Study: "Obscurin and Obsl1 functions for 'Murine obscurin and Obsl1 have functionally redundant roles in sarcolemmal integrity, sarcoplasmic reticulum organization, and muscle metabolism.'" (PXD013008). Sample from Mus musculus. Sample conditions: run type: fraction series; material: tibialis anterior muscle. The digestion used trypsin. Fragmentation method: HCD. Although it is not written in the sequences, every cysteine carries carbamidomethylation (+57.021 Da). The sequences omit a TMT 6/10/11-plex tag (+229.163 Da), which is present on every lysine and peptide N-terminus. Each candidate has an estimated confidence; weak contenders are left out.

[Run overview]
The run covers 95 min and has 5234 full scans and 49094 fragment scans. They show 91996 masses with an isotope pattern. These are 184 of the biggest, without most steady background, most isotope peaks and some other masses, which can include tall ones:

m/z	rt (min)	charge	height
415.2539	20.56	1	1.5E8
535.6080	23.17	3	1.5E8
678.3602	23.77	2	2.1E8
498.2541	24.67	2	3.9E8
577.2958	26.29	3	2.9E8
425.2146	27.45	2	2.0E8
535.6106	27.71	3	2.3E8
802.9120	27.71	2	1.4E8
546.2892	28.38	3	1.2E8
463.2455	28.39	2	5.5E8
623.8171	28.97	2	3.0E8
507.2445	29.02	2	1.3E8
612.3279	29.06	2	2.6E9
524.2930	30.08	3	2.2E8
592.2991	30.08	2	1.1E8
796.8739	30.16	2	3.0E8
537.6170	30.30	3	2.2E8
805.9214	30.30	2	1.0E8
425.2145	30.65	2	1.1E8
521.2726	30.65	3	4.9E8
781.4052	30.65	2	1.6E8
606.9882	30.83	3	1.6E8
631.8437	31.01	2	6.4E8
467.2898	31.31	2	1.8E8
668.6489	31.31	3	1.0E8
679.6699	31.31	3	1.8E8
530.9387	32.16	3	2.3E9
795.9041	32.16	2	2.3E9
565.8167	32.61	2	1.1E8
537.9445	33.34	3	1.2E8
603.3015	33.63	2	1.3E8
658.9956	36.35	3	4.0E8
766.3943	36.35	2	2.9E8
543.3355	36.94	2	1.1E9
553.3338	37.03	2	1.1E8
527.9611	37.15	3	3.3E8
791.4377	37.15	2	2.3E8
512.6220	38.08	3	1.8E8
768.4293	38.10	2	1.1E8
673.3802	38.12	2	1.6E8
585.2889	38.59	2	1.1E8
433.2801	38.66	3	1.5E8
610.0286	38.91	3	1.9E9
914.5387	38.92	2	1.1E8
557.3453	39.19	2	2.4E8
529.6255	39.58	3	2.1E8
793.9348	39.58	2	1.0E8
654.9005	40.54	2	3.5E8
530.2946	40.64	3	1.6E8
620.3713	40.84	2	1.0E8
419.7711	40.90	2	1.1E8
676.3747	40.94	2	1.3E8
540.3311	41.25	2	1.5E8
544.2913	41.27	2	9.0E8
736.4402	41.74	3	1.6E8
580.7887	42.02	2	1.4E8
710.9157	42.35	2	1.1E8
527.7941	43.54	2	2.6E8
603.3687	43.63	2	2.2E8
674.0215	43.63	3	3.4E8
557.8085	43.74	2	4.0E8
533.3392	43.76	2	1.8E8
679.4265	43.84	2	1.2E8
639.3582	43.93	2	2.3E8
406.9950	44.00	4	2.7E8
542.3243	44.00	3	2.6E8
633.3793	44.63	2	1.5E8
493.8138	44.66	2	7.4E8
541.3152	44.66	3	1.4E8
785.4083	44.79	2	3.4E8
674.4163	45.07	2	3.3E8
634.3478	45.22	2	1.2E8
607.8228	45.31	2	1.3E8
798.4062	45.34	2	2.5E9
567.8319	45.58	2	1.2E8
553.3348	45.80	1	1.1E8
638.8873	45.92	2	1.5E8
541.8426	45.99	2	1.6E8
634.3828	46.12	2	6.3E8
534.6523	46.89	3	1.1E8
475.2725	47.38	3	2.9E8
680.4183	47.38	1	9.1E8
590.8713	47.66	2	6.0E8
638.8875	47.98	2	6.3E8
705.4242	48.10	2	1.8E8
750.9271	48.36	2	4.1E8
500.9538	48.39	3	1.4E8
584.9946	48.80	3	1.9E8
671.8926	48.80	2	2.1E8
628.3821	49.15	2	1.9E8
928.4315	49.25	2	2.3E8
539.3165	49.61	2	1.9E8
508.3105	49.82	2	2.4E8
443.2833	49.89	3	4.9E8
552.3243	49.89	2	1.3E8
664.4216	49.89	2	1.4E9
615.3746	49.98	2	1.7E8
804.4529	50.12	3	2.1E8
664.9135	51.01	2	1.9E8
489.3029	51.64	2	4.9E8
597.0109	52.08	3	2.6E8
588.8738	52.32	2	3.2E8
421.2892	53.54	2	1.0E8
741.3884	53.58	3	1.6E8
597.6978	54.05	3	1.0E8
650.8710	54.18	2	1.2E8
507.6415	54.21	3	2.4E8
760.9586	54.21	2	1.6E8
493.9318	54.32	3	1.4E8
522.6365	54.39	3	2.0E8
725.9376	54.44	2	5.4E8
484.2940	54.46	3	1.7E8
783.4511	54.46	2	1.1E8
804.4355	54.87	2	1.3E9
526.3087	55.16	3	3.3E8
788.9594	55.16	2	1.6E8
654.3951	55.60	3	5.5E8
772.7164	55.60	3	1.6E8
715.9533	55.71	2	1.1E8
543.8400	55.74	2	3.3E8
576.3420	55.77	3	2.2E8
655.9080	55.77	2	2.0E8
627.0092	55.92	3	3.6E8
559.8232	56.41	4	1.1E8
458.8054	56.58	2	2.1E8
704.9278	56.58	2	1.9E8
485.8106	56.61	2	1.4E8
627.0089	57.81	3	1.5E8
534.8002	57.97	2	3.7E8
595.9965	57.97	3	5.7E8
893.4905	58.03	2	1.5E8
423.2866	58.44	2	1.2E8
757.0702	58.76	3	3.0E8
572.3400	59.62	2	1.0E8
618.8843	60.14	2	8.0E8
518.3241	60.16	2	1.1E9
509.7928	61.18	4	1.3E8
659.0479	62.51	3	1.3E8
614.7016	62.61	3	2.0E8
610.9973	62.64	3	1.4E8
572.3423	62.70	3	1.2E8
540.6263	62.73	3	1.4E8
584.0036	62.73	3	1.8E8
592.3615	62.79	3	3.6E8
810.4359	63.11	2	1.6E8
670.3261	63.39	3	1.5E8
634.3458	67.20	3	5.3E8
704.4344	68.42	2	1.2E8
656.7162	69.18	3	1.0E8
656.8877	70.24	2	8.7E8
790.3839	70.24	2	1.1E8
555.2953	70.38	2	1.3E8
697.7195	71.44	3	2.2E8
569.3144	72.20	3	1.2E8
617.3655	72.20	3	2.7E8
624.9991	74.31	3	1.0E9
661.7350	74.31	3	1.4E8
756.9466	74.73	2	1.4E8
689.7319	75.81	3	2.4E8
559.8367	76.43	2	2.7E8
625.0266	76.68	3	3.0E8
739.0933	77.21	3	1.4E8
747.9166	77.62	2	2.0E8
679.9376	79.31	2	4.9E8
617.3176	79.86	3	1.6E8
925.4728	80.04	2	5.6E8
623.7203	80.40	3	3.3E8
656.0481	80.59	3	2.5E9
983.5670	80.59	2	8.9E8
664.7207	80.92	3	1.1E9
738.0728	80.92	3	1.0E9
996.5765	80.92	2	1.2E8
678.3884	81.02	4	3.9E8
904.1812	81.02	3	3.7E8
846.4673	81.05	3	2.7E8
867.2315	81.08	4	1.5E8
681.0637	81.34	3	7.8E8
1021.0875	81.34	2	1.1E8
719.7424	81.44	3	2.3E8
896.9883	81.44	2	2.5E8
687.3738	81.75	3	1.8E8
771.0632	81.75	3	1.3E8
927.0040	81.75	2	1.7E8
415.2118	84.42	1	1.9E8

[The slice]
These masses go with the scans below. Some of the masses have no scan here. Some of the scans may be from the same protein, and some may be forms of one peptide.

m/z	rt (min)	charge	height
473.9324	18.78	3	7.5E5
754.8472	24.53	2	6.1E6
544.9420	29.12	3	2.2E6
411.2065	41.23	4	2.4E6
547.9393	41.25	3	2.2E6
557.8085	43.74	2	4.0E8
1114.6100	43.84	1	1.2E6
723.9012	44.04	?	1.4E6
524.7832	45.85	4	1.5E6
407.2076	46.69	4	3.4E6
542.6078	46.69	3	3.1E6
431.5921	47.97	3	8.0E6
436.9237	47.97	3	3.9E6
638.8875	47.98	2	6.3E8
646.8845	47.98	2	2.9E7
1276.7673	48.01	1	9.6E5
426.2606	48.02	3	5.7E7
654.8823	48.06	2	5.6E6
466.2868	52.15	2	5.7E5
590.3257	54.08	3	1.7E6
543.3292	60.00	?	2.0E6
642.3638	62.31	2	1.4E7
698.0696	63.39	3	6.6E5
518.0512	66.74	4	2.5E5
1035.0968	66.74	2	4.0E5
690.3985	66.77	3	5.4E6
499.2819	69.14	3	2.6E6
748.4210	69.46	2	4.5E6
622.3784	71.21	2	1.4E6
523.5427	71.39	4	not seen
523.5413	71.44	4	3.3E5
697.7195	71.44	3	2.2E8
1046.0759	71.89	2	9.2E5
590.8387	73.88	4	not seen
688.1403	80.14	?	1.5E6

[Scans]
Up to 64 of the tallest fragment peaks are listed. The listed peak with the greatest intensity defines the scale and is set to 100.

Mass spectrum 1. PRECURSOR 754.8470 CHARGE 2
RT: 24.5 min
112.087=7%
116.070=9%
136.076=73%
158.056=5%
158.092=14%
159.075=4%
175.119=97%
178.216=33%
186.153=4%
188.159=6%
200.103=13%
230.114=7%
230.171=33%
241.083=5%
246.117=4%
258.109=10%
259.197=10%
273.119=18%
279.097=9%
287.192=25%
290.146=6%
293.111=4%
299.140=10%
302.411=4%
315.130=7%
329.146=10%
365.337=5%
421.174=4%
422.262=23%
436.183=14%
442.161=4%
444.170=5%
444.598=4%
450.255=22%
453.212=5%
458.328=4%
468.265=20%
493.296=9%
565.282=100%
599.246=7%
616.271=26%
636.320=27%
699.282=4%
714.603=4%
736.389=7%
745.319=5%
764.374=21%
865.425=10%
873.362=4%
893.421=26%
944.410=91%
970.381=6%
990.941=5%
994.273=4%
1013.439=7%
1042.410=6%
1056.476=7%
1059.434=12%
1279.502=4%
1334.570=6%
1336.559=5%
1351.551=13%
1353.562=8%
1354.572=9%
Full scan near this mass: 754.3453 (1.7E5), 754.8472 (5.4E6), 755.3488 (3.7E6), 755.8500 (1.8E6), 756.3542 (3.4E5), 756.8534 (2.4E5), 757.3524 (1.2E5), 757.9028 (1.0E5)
Peptide matches:
  GYN(+0.98)AQEYYDR | very strong, 99%
From: Glycogen phosphorylase, muscle form (Pygm, Q9WUB3)
Ions assigned:
175.119,y(1)
290.146,y(2)
453.212,y(3)
616.271,y(4)
745.319,y(5)
873.362,y(6)
944.410,y(7)
1059.434,y(8)
287.192,b(1)
450.255,b(2)
565.282,b(3)
636.320,b(4)
764.374,b(5)
893.421,b(6)
1056.476,b(7)
1334.570,b(9)
158.092,y(1)-17
273.119,y(2)-17
436.183,y(3)-17
599.246,y(4)-17
1042.410,y(8)-17
259.197,a(1)
422.262,a(2)
865.425,a(6)
200.103,AQ internal
230.114,QE-28 internal
258.109,QE internal
279.097,YN(+0.98) internal
293.111,EY internal
315.130,N(+0.98)AQ internal
329.146,AQE internal
421.174,QEY internal
442.161,YYD internal
444.170,N(+0.98)AQE internal
112.087,immonium R-17
136.076,immonium Y
230.171,whole tag

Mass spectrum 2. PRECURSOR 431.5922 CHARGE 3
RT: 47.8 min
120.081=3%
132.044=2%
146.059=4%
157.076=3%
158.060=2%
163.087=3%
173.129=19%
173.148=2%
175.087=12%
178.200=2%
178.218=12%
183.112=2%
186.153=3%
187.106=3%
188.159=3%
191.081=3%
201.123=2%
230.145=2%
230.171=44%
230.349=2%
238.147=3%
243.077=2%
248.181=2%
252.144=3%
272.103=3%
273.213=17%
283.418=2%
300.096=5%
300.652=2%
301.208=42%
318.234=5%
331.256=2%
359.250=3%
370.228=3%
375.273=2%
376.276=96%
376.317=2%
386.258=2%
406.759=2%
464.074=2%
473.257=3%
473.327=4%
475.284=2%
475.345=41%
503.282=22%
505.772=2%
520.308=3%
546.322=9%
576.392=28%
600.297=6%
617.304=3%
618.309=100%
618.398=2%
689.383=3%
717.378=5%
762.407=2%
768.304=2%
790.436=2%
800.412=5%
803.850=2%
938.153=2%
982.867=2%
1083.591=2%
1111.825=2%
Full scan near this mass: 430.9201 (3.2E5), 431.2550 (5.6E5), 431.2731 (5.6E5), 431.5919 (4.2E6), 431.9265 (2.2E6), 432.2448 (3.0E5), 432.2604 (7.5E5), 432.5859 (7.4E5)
Peptide matches:
  AW(+15.99)DVTVK | strong, 90%
From: Glycogen phosphorylase, muscle form (Pygm, Q9WUB3)
Ions assigned:
376.276,y(1)
475.345,y(2)
576.392,y(3)
301.208,b(1)
503.282,b(2)
618.309,b(3)
717.378,b(4)
359.250,y(1)-17
600.297,b(3)-18
800.412,b(5)-18
273.213,a(1)
475.284,a(2)
689.383,a(4)
173.129,VT-28 internal
183.112,VT-18 internal
201.123,VT internal
230.171,whole tag

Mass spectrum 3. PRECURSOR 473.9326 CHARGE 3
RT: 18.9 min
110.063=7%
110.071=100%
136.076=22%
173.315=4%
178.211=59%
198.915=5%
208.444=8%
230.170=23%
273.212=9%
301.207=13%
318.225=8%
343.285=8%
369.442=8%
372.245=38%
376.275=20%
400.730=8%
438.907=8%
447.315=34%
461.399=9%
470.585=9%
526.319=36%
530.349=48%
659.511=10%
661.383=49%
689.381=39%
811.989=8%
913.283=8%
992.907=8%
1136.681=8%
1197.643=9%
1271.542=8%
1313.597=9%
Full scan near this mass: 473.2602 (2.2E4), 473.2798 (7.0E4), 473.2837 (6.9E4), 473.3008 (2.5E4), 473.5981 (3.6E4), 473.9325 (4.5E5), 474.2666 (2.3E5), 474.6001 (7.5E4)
Peptide matches:
  AAPGYHM(+15.99)AK | very strong, 99%
From: Glycogen phosphorylase, muscle form (Pygm, Q9WUB3) (or a close relative)
Ions assigned:
376.275,y(1)
447.315,y(2)
301.207,b(1)
372.245,b(2)
526.319,b(4)
689.381,b(5)
530.349,y(3)-64
273.212,a(1)
661.383,a(5)
110.071,immonium H
136.076,immonium Y
230.170,whole tag

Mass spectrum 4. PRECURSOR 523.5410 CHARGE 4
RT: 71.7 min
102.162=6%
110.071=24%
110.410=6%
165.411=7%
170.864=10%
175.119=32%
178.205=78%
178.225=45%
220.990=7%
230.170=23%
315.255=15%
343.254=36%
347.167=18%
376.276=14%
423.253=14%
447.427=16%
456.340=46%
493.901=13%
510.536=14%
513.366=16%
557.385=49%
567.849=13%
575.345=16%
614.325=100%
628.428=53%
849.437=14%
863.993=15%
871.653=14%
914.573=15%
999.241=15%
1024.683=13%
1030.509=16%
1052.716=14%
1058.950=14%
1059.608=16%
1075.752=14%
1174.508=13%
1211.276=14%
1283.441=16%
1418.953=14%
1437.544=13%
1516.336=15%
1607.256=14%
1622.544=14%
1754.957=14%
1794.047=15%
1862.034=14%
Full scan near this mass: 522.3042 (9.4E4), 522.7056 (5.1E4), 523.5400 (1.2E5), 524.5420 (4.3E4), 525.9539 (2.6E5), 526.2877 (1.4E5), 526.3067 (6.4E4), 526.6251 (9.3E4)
Peptide matches:
  LITAIGDVVNHDPAVGDR | strong, 90%
From: Glycogen phosphorylase, muscle form (Pygm, Q9WUB3)
Ions assigned:
175.119,y(1)
347.167,y(3)
614.325,y(6)
343.254,b(1)
456.340,b(2)
557.385,b(3)
628.428,b(4)
863.993,b(15)-18^2+
315.255,a(1)
110.071,immonium H
230.170,whole tag

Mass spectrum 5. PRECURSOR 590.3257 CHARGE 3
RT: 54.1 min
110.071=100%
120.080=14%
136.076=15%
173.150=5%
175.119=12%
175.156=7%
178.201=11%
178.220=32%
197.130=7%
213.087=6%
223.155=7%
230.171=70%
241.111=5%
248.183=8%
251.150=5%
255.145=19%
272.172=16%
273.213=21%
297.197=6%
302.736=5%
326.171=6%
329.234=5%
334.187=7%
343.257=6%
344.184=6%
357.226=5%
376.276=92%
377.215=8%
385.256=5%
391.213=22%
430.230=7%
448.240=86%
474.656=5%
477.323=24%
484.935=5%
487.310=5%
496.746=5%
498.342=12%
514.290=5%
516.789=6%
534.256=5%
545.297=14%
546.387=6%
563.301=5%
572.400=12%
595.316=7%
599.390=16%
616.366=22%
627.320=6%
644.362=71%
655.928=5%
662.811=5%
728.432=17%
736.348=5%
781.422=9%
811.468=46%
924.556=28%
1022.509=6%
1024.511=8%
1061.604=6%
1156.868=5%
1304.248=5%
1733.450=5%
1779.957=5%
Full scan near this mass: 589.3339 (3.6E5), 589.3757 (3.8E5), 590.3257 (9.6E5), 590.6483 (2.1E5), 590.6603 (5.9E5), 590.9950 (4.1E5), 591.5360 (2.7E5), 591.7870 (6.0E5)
Peptide matches:
  W(+31.99)PVHLM(+15.99)ETLLPR | strong, 90%
From: Glycogen phosphorylase, muscle form (Pygm, Q9WUB3)
Ions assigned:
175.119,y(1)
272.172,y(2)
385.256,y(3)
498.342,y(4)
599.390,y(5)
728.432,y(6)
448.240,b(1)
545.297,b(2)
644.362,b(3)
781.422,b(4)
391.213,b(4)^2+
255.145,y(2)-17
811.468,y(7)-64
924.556,y(8)-64
627.320,b(8)-18^2+
616.366,a(3)
197.130,PV internal
223.155,HL-28 internal
251.150,HL internal
326.171,ETL-18 internal
334.187,PVH internal
344.184,ETL internal
110.071,immonium H
230.171,whole tag

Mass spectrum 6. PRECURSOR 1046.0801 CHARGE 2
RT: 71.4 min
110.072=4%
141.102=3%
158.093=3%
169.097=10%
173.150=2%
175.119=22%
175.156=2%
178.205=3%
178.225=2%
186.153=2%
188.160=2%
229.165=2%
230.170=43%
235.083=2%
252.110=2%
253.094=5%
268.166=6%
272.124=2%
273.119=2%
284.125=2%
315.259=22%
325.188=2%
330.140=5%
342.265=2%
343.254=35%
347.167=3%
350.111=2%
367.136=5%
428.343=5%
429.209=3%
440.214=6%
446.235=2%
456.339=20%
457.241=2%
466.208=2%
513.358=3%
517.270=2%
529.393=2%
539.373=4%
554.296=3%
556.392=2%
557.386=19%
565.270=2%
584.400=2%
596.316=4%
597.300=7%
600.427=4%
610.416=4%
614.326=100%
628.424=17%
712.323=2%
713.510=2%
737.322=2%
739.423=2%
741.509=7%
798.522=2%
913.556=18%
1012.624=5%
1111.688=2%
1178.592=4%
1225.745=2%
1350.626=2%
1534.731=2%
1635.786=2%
The same neutral mass as scan 4, at another charge and at about the same time. Recurring here: scan 4's b(1), b(2), b(3), b(4), y(1), y(3) and y(6).
Peptide matches:
  LITAIGDVVNHDPAVGDR | strong, 90%
From: Glycogen phosphorylase, muscle form (Pygm, Q9WUB3)
Ions assigned:
175.119,y(1)
347.167,y(3)
446.235,y(4)
517.270,y(5)
614.326,y(6)
1178.592,y(11)
1350.626,y(13)
343.254,b(1)
456.339,b(2)
557.386,b(3)
628.424,b(4)
741.509,b(5)
798.522,b(6)
913.556,b(7)
1012.624,b(8)
1111.688,b(9)
1225.745,b(10)
739.423,b(12)^2+
158.093,y(1)-17
273.119,y(2)-17
330.140,y(3)-17
429.209,y(4)-17
596.316,y(6)-18
597.300,y(6)-17
712.323,y(7)-17
539.373,b(3)-18
610.416,b(4)-18
315.259,a(1)
428.343,a(2)
529.393,a(3)
600.427,a(4)
713.510,a(5)
141.102,PA-28 internal
169.097,PA internal
252.110,NH internal
253.094,HD internal
268.166,PAV internal
272.124,GDV internal
284.125,DPA internal
325.188,PAVG internal
367.136,NHD internal
440.214,PAVGD internal
466.208,VNHD internal
110.072,immonium H
230.170,whole tag

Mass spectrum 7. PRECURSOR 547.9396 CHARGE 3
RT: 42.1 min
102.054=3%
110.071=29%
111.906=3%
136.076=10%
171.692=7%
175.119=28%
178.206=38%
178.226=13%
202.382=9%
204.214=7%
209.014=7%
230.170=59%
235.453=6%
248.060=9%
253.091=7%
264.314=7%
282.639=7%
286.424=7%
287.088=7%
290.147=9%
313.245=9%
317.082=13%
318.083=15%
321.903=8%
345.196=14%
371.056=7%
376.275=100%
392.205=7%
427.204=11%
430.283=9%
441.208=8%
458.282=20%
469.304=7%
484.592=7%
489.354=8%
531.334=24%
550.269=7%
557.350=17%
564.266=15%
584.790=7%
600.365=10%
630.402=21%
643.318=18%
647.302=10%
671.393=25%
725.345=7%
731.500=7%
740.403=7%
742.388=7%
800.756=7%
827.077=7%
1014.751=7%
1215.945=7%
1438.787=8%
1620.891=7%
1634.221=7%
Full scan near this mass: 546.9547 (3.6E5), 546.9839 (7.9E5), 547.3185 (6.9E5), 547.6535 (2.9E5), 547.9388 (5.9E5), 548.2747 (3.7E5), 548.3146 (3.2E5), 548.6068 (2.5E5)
Peptide matches:
  DIVNM(+15.99)LM(+15.99)HHDR | very strong, 99%
From: Glycogen phosphorylase, muscle form (Pygm, Q9WUB3)
Ions assigned:
175.119,y(1)
290.147,y(2)
427.204,y(3)
564.266,y(4)
282.639,y(4)^2+
345.196,b(1)
458.282,b(2)
557.350,b(3)
671.393,b(4)
647.302,y(5)-64
725.345,b(10)-18^2+
430.283,a(2)
110.071,immonium H
230.170,whole tag
Another precursor seems to contribute: VTTVVATVGQGPER, 3+, precursor 548.32. Ions: b(3) 531.334, b(4) 630.402, y(6) 643.318, y(7) 742.388

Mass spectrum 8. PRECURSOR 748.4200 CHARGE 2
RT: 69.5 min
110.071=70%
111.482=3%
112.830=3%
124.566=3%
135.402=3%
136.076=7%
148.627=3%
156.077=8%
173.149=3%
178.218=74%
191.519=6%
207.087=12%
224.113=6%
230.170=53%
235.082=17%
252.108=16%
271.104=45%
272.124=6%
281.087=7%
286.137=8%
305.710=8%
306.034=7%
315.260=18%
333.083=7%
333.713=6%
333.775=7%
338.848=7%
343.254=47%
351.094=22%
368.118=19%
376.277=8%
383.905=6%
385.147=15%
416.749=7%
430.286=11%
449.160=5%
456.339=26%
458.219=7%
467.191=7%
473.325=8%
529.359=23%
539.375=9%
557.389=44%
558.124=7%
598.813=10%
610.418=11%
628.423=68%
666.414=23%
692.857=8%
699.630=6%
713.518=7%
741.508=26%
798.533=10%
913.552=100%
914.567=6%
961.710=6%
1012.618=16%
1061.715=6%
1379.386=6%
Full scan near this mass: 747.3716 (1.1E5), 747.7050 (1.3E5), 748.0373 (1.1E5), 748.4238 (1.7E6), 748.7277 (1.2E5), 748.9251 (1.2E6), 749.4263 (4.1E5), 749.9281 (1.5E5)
Compared with scan 4, the neutral mass is about 595.31 Da lighter. Shared peaks include scan 4's b(1), b(2), b(3) and b(4).
Peptide matches:
  LITAIGDVVNHD | very strong, 99%
From: Glycogen phosphorylase, muscle form (Pygm, Q9WUB3)
Ions assigned:
271.104,y(2)
385.147,y(3)
343.254,b(1)
456.339,b(2)
557.389,b(3)
628.423,b(4)
741.508,b(5)
798.533,b(6)
913.552,b(7)
1012.618,b(8)
368.118,y(3)-17
467.191,y(4)-17
539.375,b(3)-18
610.418,b(4)-18
315.260,a(1)
713.518,a(5)
224.113,NH-28 internal
252.108,NH internal
272.124,GDV internal
110.071,immonium H
230.170,whole tag

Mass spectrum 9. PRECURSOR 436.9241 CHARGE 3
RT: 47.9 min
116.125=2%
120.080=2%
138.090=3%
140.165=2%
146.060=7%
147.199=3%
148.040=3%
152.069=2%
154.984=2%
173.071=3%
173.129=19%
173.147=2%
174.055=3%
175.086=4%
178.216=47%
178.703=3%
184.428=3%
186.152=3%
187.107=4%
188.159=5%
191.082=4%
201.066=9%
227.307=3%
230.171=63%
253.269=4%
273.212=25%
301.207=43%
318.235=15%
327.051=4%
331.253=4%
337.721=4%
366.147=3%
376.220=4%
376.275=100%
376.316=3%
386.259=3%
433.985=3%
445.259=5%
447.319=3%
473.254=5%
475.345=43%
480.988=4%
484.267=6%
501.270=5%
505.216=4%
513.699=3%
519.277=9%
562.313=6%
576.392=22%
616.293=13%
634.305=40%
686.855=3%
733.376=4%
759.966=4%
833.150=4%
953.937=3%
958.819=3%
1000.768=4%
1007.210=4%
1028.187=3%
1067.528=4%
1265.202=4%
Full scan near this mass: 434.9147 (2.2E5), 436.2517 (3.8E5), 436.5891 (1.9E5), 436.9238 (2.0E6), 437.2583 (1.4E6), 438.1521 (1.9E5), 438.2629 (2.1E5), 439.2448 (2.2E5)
Against scan 2, this peptide measures about 16.00 Da heavier. Shared peaks include scan 2's b(1), y(1), y(2) and y(3). Moved by the same mass: that scan's b(2) to 519.277, b(3) to 634.305, b(4) to 733.376.
Peptide matches:
  AW(+31.99)DVTVK | strong, 90%
From: Glycogen phosphorylase, muscle form (Pygm, Q9WUB3)
Ions assigned:
376.275,y(1)
475.345,y(2)
576.392,y(3)
301.207,b(1)
519.277,b(2)
634.305,b(3)
733.376,b(4)
501.270,b(2)-18
616.293,b(3)-18
273.212,a(1)
230.171,whole tag

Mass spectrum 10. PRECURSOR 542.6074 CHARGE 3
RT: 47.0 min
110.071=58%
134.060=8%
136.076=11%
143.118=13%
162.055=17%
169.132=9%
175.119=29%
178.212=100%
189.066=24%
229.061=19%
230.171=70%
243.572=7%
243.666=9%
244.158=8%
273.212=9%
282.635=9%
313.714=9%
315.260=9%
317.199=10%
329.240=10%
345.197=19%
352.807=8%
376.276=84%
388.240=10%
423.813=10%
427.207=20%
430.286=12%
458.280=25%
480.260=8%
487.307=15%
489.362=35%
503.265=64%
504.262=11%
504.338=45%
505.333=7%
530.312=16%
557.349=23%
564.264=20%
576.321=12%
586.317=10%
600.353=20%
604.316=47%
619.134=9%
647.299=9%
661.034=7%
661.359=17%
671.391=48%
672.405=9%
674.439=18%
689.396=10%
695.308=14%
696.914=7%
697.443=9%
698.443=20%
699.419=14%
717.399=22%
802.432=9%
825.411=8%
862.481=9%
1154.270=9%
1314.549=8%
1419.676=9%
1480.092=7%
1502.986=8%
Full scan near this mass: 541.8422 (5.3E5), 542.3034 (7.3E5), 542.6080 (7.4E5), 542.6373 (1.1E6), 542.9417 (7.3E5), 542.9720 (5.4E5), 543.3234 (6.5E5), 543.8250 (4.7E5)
Peptide matches:
  DIVNM(+15.99)LMHHDR | weak, 50%
  DIVNMLM(+15.99)HHDR | weak, 50%
From: Glycogen phosphorylase, muscle form (Pygm, Q9WUB3)
Ions assigned for the leading candidate:
175.119,y(1)
427.207,y(3)
564.264,y(4)
282.635,y(4)^2+
695.308,y(5)
345.197,b(1)
458.280,b(2)
557.349,b(3)
671.391,b(4)
317.199,a(1)
430.286,a(2)
110.071,immonium H
230.171,whole tag

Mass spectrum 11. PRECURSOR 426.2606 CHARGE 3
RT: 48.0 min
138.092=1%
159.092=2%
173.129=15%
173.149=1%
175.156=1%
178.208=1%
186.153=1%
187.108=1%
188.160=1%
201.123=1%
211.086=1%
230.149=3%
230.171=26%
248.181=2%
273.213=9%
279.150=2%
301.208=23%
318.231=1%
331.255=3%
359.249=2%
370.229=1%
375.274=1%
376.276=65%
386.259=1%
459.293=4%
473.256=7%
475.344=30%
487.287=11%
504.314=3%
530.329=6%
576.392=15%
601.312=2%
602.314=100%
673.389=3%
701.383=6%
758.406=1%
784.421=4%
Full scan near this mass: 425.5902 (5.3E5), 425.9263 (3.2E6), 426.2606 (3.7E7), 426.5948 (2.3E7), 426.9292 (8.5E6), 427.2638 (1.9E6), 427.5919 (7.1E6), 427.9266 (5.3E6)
Against scan 2, the neutral mass is about 15.99 Da lighter. The peaks in common include that scan's b(1), y(1), y(2) and y(3). Shifted by that mass: scan 2's b(2) to 487.287, b(3) to 602.314, b(4) to 701.383.
Peptide matches:
  AWDVTVK | very strong, 99%
From: Glycogen phosphorylase, muscle form (Pygm, Q9WUB3)
Ions assigned:
376.276,y(1)
475.344,y(2)
576.392,y(3)
301.208,b(1)
487.287,b(2)
602.314,b(3)
701.383,b(4)
359.249,y(1)-17
784.421,b(5)-18
273.213,a(1)
459.293,a(2)
673.389,a(4)
173.129,VT-28 internal
201.123,VT internal
159.092,immonium W
230.171,whole tag

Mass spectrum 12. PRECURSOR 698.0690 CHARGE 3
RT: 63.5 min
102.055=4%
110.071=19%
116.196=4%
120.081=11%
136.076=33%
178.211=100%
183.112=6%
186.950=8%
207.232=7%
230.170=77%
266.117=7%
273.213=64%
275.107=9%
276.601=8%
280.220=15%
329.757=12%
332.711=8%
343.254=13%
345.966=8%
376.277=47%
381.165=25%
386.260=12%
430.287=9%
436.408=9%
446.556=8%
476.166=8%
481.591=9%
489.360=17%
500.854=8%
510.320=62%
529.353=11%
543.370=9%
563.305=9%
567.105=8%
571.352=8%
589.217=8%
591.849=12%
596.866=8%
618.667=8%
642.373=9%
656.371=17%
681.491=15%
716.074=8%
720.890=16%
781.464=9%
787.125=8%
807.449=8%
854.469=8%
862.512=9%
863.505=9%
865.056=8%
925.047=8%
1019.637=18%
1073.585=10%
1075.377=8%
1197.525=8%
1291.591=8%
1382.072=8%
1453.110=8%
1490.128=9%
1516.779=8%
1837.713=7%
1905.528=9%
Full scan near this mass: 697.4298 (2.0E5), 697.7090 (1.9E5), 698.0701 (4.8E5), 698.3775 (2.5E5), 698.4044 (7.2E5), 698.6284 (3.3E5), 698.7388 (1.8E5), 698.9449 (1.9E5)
Peptide matches:
  KVFADYEEYIK | very strong, 99%
From: Glycogen phosphorylase, muscle form (Pygm, Q9WUB3)
Ions assigned:
376.277,y(1)
489.360,y(2)
781.464,y(4)
1073.585,y(6)
1019.637,b(5)
510.320,b(5)^2+
591.849,b(6)^2+
656.371,b(7)^2+
720.890,b(8)^2+
102.055,immonium E
120.081,immonium F
136.076,immonium Y
230.170,whole tag

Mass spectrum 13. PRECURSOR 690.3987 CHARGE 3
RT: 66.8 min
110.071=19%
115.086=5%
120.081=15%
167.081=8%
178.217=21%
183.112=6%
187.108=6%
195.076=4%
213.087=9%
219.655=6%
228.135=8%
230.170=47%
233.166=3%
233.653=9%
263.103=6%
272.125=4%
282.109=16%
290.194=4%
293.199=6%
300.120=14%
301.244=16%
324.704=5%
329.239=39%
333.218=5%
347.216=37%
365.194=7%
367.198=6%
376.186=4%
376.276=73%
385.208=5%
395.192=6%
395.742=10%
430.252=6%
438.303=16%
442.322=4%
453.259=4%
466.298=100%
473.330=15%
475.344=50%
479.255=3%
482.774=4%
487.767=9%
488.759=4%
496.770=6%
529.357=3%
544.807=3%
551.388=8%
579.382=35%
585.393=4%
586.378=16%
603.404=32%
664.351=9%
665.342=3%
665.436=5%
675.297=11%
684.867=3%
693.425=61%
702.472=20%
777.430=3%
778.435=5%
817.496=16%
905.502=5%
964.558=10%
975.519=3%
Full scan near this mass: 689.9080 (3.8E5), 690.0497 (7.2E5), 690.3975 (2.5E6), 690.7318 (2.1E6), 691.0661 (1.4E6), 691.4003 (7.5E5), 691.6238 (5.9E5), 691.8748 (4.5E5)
Peptide matches:
  VHINPN(+0.98)SLFDVQVK | very strong, 99%
From: Glycogen phosphorylase, muscle form (Pygm, Q9WUB3)
Ions assigned:
376.276,y(1)
475.344,y(2)
603.404,y(3)
702.472,y(4)
817.496,y(5)
329.239,b(1)
466.298,b(2)
233.653,b(2)^2+
579.382,b(3)
290.194,b(3)^2+
693.425,b(4)
347.216,b(4)^2+
395.742,b(5)^2+
905.502,b(6)
453.259,b(6)^2+
496.770,b(7)^2+
585.393,y(3)-18
586.378,y(3)-17
975.519,b(7)-17
487.767,b(7)-18^2+
301.244,a(1)
438.303,a(2)
551.388,a(3)
213.087,PN(+0.98) internal
228.135,IN internal
263.103,FD internal
282.109,PN(+0.98)S-18 internal
300.120,PN(+0.98)S internal
365.194,HIN internal
376.186,LFD internal
675.297,PN(+0.98)SLFD internal
110.071,immonium H
120.081,immonium F
230.170,whole tag

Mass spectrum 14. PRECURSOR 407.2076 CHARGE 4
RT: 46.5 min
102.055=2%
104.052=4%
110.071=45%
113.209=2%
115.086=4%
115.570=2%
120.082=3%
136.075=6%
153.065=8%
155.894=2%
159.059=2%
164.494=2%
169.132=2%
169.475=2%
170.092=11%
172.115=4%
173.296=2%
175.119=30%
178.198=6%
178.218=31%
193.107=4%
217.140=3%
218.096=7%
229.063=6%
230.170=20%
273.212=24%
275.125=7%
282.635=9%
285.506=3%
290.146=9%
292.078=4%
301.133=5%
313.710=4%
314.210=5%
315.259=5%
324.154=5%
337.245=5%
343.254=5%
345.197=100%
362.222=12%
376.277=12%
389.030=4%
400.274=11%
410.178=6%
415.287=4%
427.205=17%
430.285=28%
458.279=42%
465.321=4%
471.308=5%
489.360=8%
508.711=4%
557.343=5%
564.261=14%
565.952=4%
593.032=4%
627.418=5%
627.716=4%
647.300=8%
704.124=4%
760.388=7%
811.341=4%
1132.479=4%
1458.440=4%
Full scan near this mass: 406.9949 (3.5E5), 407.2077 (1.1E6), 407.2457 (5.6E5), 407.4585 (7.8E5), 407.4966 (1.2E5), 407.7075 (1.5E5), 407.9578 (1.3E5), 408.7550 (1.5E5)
Against scan 7, the neutral mass is about 16.00 Da lighter. The peaks in common include that scan's b(1), b(2), y(1), y(2), y(3), y(4) and y(4)^2+.
Peptide matches:
  DIVNM(+15.99)LMHHDR | weak, 60%
  DIVNMLM(+15.99)HHDR | very weak, 35%
From: Glycogen phosphorylase, muscle form (Pygm, Q9WUB3)
Ions assigned for the leading candidate:
175.119,y(1)
290.146,y(2)
427.205,y(3)
564.261,y(4)
282.635,y(4)^2+
345.197,b(1)
458.279,b(2)
410.178,y(3)-17
430.285,a(2)
275.125,HH internal
104.052,immonium M
110.071,immonium H
230.170,whole tag

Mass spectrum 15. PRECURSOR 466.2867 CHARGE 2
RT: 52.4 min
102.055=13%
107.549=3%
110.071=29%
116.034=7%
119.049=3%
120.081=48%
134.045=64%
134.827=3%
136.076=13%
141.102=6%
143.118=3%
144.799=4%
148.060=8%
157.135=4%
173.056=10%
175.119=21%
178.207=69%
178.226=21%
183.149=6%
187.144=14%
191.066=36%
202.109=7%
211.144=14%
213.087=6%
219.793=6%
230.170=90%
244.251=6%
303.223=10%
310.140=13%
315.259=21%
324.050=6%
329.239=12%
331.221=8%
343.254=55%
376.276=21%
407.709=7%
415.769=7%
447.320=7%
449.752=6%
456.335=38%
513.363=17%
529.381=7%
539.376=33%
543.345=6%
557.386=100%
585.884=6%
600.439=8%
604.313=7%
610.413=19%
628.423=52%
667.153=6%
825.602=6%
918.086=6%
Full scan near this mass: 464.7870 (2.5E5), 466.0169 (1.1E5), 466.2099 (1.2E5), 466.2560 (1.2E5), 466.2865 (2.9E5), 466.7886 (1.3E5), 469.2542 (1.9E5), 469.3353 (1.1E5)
Against scan 8, this peptide measures about 564.27 Da lighter. Shared peaks include scan 8's b(1), b(2), b(3) and b(4).
Peptide matches:
  LITAIGD | very strong, 99%
From: Glycogen phosphorylase, muscle form (Pygm, Q9WUB3)
Ions assigned:
134.045,y(1)
191.066,y(2)
343.254,b(1)
456.335,b(2)
557.386,b(3)
628.423,b(4)
116.034,y(1)-18
173.056,y(2)-18
539.376,b(3)-18
610.413,b(4)-18
315.259,a(1)
230.170,whole tag

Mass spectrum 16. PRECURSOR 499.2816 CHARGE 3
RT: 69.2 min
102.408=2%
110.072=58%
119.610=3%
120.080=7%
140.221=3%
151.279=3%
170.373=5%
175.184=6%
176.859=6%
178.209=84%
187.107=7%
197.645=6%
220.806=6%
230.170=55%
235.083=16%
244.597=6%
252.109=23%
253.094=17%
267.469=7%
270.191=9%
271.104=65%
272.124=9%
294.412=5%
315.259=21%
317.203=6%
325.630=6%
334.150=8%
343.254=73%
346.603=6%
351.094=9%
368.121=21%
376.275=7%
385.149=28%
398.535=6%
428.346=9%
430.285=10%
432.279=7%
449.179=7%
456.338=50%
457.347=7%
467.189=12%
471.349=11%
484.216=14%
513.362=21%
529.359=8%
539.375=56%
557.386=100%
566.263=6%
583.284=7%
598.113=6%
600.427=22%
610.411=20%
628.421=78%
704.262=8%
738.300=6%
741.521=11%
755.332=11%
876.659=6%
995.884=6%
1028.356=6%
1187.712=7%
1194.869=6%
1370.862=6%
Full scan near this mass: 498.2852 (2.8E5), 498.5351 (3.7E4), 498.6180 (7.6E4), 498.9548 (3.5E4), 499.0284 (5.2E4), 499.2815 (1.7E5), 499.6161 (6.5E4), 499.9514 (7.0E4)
Same neutral mass as scan 8, in a different charge state and at about the same time. The peaks in common include scan 8's b(1), b(2), b(3), b(4), y(2) and y(3).
Peptide matches:
  LITAIGDVVNHD | very strong, 99%
From: Glycogen phosphorylase, muscle form (Pygm, Q9WUB3)
Ions assigned:
271.104,y(2)
385.149,y(3)
484.216,y(4)
583.284,y(5)
755.332,y(7)
343.254,b(1)
456.338,b(2)
557.386,b(3)
628.421,b(4)
253.094,y(2)-18
368.121,y(3)-17
467.189,y(4)-17
566.263,y(5)-17
738.300,y(7)-17
539.375,b(3)-18
610.411,b(4)-18
315.259,a(1)
428.346,a(2)
600.427,a(4)
252.109,NH internal
272.124,GDV internal
110.072,immonium H
230.170,whole tag

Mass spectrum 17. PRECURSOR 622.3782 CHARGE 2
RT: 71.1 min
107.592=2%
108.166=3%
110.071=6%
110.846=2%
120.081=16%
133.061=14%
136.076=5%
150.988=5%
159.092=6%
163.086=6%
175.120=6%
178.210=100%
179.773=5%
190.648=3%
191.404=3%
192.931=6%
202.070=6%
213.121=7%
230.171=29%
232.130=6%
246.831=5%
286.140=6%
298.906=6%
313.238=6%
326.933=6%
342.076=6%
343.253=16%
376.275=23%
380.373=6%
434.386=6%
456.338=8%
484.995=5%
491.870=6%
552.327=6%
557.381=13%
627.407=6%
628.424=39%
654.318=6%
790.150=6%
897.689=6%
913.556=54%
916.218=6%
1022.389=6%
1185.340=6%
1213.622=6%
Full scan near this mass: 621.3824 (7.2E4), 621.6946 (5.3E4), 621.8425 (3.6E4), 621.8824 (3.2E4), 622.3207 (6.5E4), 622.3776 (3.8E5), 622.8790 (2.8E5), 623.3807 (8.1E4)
Relative to scan 16, this peptide measures about 252.08 Da lighter. The peaks in common include scan 16's b(1), b(2), b(3) and b(4). Shifted by that mass: scan 16's y(4) to 232.130 (y(2) here).
Peptide matches:
  LITAIGDVVN | very strong, 99%
From: Glycogen phosphorylase, muscle form (Pygm, Q9WUB3)
Ions assigned:
133.061,y(1)
232.130,y(2)
343.253,b(1)
456.338,b(2)
557.381,b(3)
628.424,b(4)
913.556,b(7)
286.140,IGD internal
230.171,whole tag

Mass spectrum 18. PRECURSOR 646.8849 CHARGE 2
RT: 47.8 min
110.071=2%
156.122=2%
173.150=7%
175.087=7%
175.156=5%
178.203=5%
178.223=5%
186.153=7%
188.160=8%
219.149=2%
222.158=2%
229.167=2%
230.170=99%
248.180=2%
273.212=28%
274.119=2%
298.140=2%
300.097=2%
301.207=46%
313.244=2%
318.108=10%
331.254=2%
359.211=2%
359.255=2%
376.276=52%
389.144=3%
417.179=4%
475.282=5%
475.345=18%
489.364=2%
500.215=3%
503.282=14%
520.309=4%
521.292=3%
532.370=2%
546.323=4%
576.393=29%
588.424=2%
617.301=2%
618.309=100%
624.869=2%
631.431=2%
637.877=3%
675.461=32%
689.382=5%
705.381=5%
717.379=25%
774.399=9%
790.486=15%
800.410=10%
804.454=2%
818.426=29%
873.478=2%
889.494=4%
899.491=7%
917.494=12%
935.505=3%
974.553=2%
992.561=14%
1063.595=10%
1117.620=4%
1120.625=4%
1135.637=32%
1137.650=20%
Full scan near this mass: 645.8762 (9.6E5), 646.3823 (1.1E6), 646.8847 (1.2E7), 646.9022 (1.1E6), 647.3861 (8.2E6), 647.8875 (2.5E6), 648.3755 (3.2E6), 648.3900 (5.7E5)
Same neutral mass as scan 2, at another charge and at about the same time. Shared peaks include that scan's b(1), b(2), b(3), b(4), y(1), y(2) and y(3).
Peptide matches:
  AW(+15.99)DVTVK | strong, 90%
From: Glycogen phosphorylase, muscle form (Pygm, Q9WUB3)
Ions assigned:
376.276,y(1)
475.345,y(2)
576.393,y(3)
675.461,y(4)
790.486,y(5)
992.561,y(6)
301.207,b(1)
503.282,b(2)
618.309,b(3)
717.379,b(4)
818.426,b(5)
917.494,b(6)
974.553,y(6)-18
800.410,b(5)-18
899.491,b(6)-18
273.212,a(1)
475.282,a(2)
689.382,a(4)
889.494,a(6)
637.877,precursor-18^2+
318.108,W(+15.99)D internal
417.179,W(+15.99)DV internal
230.170,whole tag

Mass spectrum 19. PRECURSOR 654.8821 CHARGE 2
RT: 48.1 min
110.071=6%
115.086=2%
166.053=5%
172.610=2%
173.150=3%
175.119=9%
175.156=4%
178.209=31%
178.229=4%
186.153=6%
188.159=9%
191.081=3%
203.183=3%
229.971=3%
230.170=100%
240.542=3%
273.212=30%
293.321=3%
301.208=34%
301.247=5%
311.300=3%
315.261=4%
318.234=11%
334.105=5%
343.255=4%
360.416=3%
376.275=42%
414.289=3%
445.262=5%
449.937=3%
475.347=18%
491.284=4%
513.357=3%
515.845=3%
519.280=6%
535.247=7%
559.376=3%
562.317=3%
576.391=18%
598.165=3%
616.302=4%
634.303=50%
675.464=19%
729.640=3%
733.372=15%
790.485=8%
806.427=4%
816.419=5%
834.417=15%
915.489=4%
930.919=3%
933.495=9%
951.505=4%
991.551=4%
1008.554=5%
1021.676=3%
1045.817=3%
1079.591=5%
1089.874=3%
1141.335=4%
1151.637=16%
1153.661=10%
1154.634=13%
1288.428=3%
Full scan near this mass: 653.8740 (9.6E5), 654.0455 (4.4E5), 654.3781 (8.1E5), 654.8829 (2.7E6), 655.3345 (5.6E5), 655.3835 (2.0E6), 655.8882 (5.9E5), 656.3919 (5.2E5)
The same neutral mass as scan 9, at another charge and at about the same time. The peaks in common include that scan's b(1), b(2), b(3), b(4), y(1), y(2) and y(3).
Peptide matches:
  AW(+31.99)DVTVK | strong, 90%
From: Glycogen phosphorylase, muscle form (Pygm, Q9WUB3)
Ions assigned:
376.275,y(1)
475.347,y(2)
576.391,y(3)
675.464,y(4)
790.485,y(5)
1008.554,y(6)
301.208,b(1)
519.280,b(2)
634.303,b(3)
733.372,b(4)
834.417,b(5)
933.495,b(6)
616.302,b(3)-18
816.419,b(5)-18
915.489,b(6)-18
273.212,a(1)
491.284,a(2)
806.427,a(5)
334.105,W(+31.99)D internal
230.170,whole tag

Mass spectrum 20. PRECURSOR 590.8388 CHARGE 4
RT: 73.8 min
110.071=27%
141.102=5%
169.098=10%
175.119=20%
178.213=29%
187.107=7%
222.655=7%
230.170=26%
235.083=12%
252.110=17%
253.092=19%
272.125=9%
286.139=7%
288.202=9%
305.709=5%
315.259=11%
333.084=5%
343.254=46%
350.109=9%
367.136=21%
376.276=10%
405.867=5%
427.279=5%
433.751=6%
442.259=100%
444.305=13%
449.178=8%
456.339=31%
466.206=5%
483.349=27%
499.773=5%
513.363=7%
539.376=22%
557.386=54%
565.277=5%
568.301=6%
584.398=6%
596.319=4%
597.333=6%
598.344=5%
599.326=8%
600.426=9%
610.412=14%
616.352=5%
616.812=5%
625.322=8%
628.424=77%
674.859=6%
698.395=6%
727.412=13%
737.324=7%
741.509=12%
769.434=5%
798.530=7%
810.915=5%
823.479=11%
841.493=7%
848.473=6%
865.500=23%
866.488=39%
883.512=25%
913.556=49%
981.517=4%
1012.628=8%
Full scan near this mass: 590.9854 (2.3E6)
Against scan 6, this peptide measures about 269.18 Da heavier. Recurring here: that scan's b(2), b(3), b(4), b(5), b(6), b(7), b(8) and y(1). Shifted by that mass: scan 6's y(3) to 616.352 (y(5) here), y(6) to 883.512 (y(8) here).
Peptide matches:
  LITAIGDVVNHDPAVGDRLR | very strong, 99%
From: Glycogen phosphorylase, muscle form (Pygm, Q9WUB3)
Ions assigned:
175.119,y(1)
288.202,y(2)
444.305,y(3)
222.655,y(3)^2+
616.352,y(5)
883.512,y(8)
442.259,y(8)^2+
499.773,y(9)^2+
568.301,y(10)^2+
625.322,y(11)^2+
674.859,y(12)^2+
343.254,b(1)
456.339,b(2)
557.386,b(3)
628.424,b(4)
741.509,b(5)
798.530,b(6)
913.556,b(7)
1012.628,b(8)
427.279,y(3)-17
598.344,y(5)-18
599.326,y(5)-17
698.395,y(6)-17
769.434,y(7)-17
865.500,y(8)-18
866.488,y(8)-17
433.751,y(8)-17^2+
981.517,y(9)-17
616.812,y(11)-17^2+
539.376,b(3)-18
610.412,b(4)-18
315.259,a(1)
600.426,a(4)
141.102,PA-28 internal
169.098,PA internal
252.110,NH internal
253.092,HD internal
272.125,GDV internal
286.139,IGD internal
367.136,NHD internal
466.206,VNHD internal
596.319,PAVGDR internal
110.071,immonium H
230.170,whole tag

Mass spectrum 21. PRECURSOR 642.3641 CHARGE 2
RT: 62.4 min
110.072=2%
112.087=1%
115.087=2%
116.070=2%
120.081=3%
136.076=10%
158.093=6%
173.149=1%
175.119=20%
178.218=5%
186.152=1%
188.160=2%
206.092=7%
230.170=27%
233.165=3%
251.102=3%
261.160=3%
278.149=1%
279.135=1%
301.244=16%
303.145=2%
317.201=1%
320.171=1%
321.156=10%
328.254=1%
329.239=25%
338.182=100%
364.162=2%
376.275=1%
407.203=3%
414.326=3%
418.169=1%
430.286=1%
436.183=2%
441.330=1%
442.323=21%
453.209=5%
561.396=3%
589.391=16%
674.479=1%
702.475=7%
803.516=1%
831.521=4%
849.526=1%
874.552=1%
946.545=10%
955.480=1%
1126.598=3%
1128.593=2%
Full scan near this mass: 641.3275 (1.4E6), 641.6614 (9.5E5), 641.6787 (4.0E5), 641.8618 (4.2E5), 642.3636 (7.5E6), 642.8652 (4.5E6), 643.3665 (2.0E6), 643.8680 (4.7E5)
Peptide matches:
  VIFLEN(+0.98)YR | very strong, 99%
From: Glycogen phosphorylase, muscle form (Pygm, Q9WUB3) (or a close relative)
Ions assigned:
175.119,y(1)
338.182,y(2)
453.209,y(3)
955.480,y(7)
329.239,b(1)
442.323,b(2)
589.391,b(3)
702.475,b(4)
831.521,b(5)
946.545,b(6)
158.093,y(1)-17
320.171,y(2)-18
321.156,y(2)-17
436.183,y(3)-17
301.244,a(1)
414.326,a(2)
561.396,a(3)
674.479,a(4)
233.165,IF-28 internal
261.160,IF internal
112.087,immonium R-17
120.081,immonium F
136.076,immonium Y
230.170,whole tag

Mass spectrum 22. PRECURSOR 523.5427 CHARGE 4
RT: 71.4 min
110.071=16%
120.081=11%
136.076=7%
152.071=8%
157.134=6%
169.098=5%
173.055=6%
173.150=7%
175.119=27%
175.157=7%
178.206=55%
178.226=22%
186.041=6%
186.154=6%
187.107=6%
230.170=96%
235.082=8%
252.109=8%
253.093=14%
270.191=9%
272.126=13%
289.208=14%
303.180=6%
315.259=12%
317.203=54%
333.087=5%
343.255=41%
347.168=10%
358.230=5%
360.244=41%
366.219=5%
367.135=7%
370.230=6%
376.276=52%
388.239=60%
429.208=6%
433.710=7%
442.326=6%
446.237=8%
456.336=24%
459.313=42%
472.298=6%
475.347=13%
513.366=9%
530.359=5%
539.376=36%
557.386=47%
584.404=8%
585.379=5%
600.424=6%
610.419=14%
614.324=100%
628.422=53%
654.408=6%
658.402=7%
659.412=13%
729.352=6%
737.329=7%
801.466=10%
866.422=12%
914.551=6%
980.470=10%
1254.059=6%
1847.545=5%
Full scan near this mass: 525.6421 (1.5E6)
The same neutral mass as scan 6, at another charge and at about the same time. Recurring here: that scan's b(1), b(2), b(3), b(4), y(1), y(3), y(4) and y(6).
Peptide matches:
  LITAIGDVVNHDPAVGDR | very strong, 99%
From: Glycogen phosphorylase, muscle form (Pygm, Q9WUB3)
Ions assigned:
175.119,y(1)
347.168,y(3)
446.237,y(4)
614.324,y(6)
729.352,y(7)
866.422,y(8)
433.710,y(8)^2+
343.255,b(1)
456.336,b(2)
557.386,b(3)
628.422,b(4)
429.208,y(4)-17
539.376,b(3)-18
610.419,b(4)-18
315.259,a(1)
272.126,GDV internal
367.135,NHD internal
110.071,immonium H
230.170,whole tag

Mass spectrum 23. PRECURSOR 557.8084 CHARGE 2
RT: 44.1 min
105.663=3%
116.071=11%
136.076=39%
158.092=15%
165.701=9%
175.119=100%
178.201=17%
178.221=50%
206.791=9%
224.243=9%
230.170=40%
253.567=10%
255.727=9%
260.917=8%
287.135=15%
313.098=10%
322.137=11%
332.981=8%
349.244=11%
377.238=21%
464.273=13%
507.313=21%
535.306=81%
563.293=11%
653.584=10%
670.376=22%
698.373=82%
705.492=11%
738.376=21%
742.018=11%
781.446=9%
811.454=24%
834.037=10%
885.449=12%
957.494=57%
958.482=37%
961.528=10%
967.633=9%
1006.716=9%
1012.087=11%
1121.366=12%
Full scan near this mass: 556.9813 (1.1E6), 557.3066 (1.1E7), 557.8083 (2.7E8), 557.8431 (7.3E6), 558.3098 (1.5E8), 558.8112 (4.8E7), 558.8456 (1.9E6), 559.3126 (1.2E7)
Peptide matches:
  FSAYLER | very strong, 99%
From: Glycogen phosphorylase, muscle form (Pygm, Q9WUB3)
Ions assigned:
175.119,y(1)
738.376,y(6)
377.238,b(1)
464.273,b(2)
535.306,b(3)
698.373,b(4)
811.454,b(5)
158.092,y(1)-17
287.135,y(2)-17
349.244,a(1)
507.313,a(3)
670.376,a(4)
322.137,SAY internal
136.076,immonium Y
230.170,whole tag

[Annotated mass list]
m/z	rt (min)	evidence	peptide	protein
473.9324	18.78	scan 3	AAPGYHM(+15.99)AK	Pygm (or a close relative)
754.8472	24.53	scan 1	GYN(+0.98)AQEYYDR	Pygm
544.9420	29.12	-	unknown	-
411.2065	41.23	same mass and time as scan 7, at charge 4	DIVNM(+15.99)LM(+15.99)HHDR	Pygm
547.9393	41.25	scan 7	DIVNM(+15.99)LM(+15.99)HHDR	Pygm
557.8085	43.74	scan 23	FSAYLER	Pygm
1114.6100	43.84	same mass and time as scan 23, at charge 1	FSAYLER	Pygm
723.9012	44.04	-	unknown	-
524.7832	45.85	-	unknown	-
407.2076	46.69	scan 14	DIVNM(+15.99)LMHHDR (site uncertain)	Pygm
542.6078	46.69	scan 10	DIVNM(+15.99)LMHHDR (site uncertain)	Pygm
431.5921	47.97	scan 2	AW(+15.99)DVTVK	Pygm
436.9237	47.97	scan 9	AW(+31.99)DVTVK	Pygm
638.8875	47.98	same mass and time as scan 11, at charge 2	AWDVTVK	Pygm
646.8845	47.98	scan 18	AW(+15.99)DVTVK	Pygm
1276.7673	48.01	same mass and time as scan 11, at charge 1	AWDVTVK	Pygm
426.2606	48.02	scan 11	AWDVTVK	Pygm
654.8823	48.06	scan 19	AW(+31.99)DVTVK	Pygm
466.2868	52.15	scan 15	LITAIGD	Pygm
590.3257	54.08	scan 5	W(+31.99)PVHLM(+15.99)ETLLPR	Pygm
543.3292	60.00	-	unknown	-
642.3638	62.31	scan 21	VIFLEN(+0.98)YR	Pygm (or a close relative)
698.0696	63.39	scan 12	KVFADYEEYIK	Pygm
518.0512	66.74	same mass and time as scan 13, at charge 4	VHINPN(+0.98)SLFDVQVK	Pygm
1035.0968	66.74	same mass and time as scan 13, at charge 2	VHINPN(+0.98)SLFDVQVK	Pygm
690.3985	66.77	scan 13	VHINPN(+0.98)SLFDVQVK	Pygm
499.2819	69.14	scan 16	LITAIGDVVNHD	Pygm
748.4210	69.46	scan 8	LITAIGDVVNHD	Pygm
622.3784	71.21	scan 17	LITAIGDVVN	Pygm
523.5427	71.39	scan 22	LITAIGDVVNHDPAVGDR	Pygm
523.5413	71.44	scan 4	LITAIGDVVNHDPAVGDR	Pygm
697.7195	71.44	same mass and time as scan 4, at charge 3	LITAIGDVVNHDPAVGDR	Pygm
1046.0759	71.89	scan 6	LITAIGDVVNHDPAVGDR	Pygm
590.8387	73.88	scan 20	LITAIGDVVNHDPAVGDRLR	Pygm
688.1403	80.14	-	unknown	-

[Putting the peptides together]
- Scans 1, 2, 3, 4, 5, 6, 7, 8, 9, 10, 11, 12, 13, 14, 15, 16, 17, 18, 19, 20, 21, 22 and 23: 14 peptides of Glycogen phosphorylase, muscle form (Pygm, Q9WUB3). These scans cover residues 365-371, 388-399, 546-552, 556-569, 610-618, 623-650, 726-735, 761-771 and 773-783 of its 842 residues. 2 of the peptides could also come from a close relative.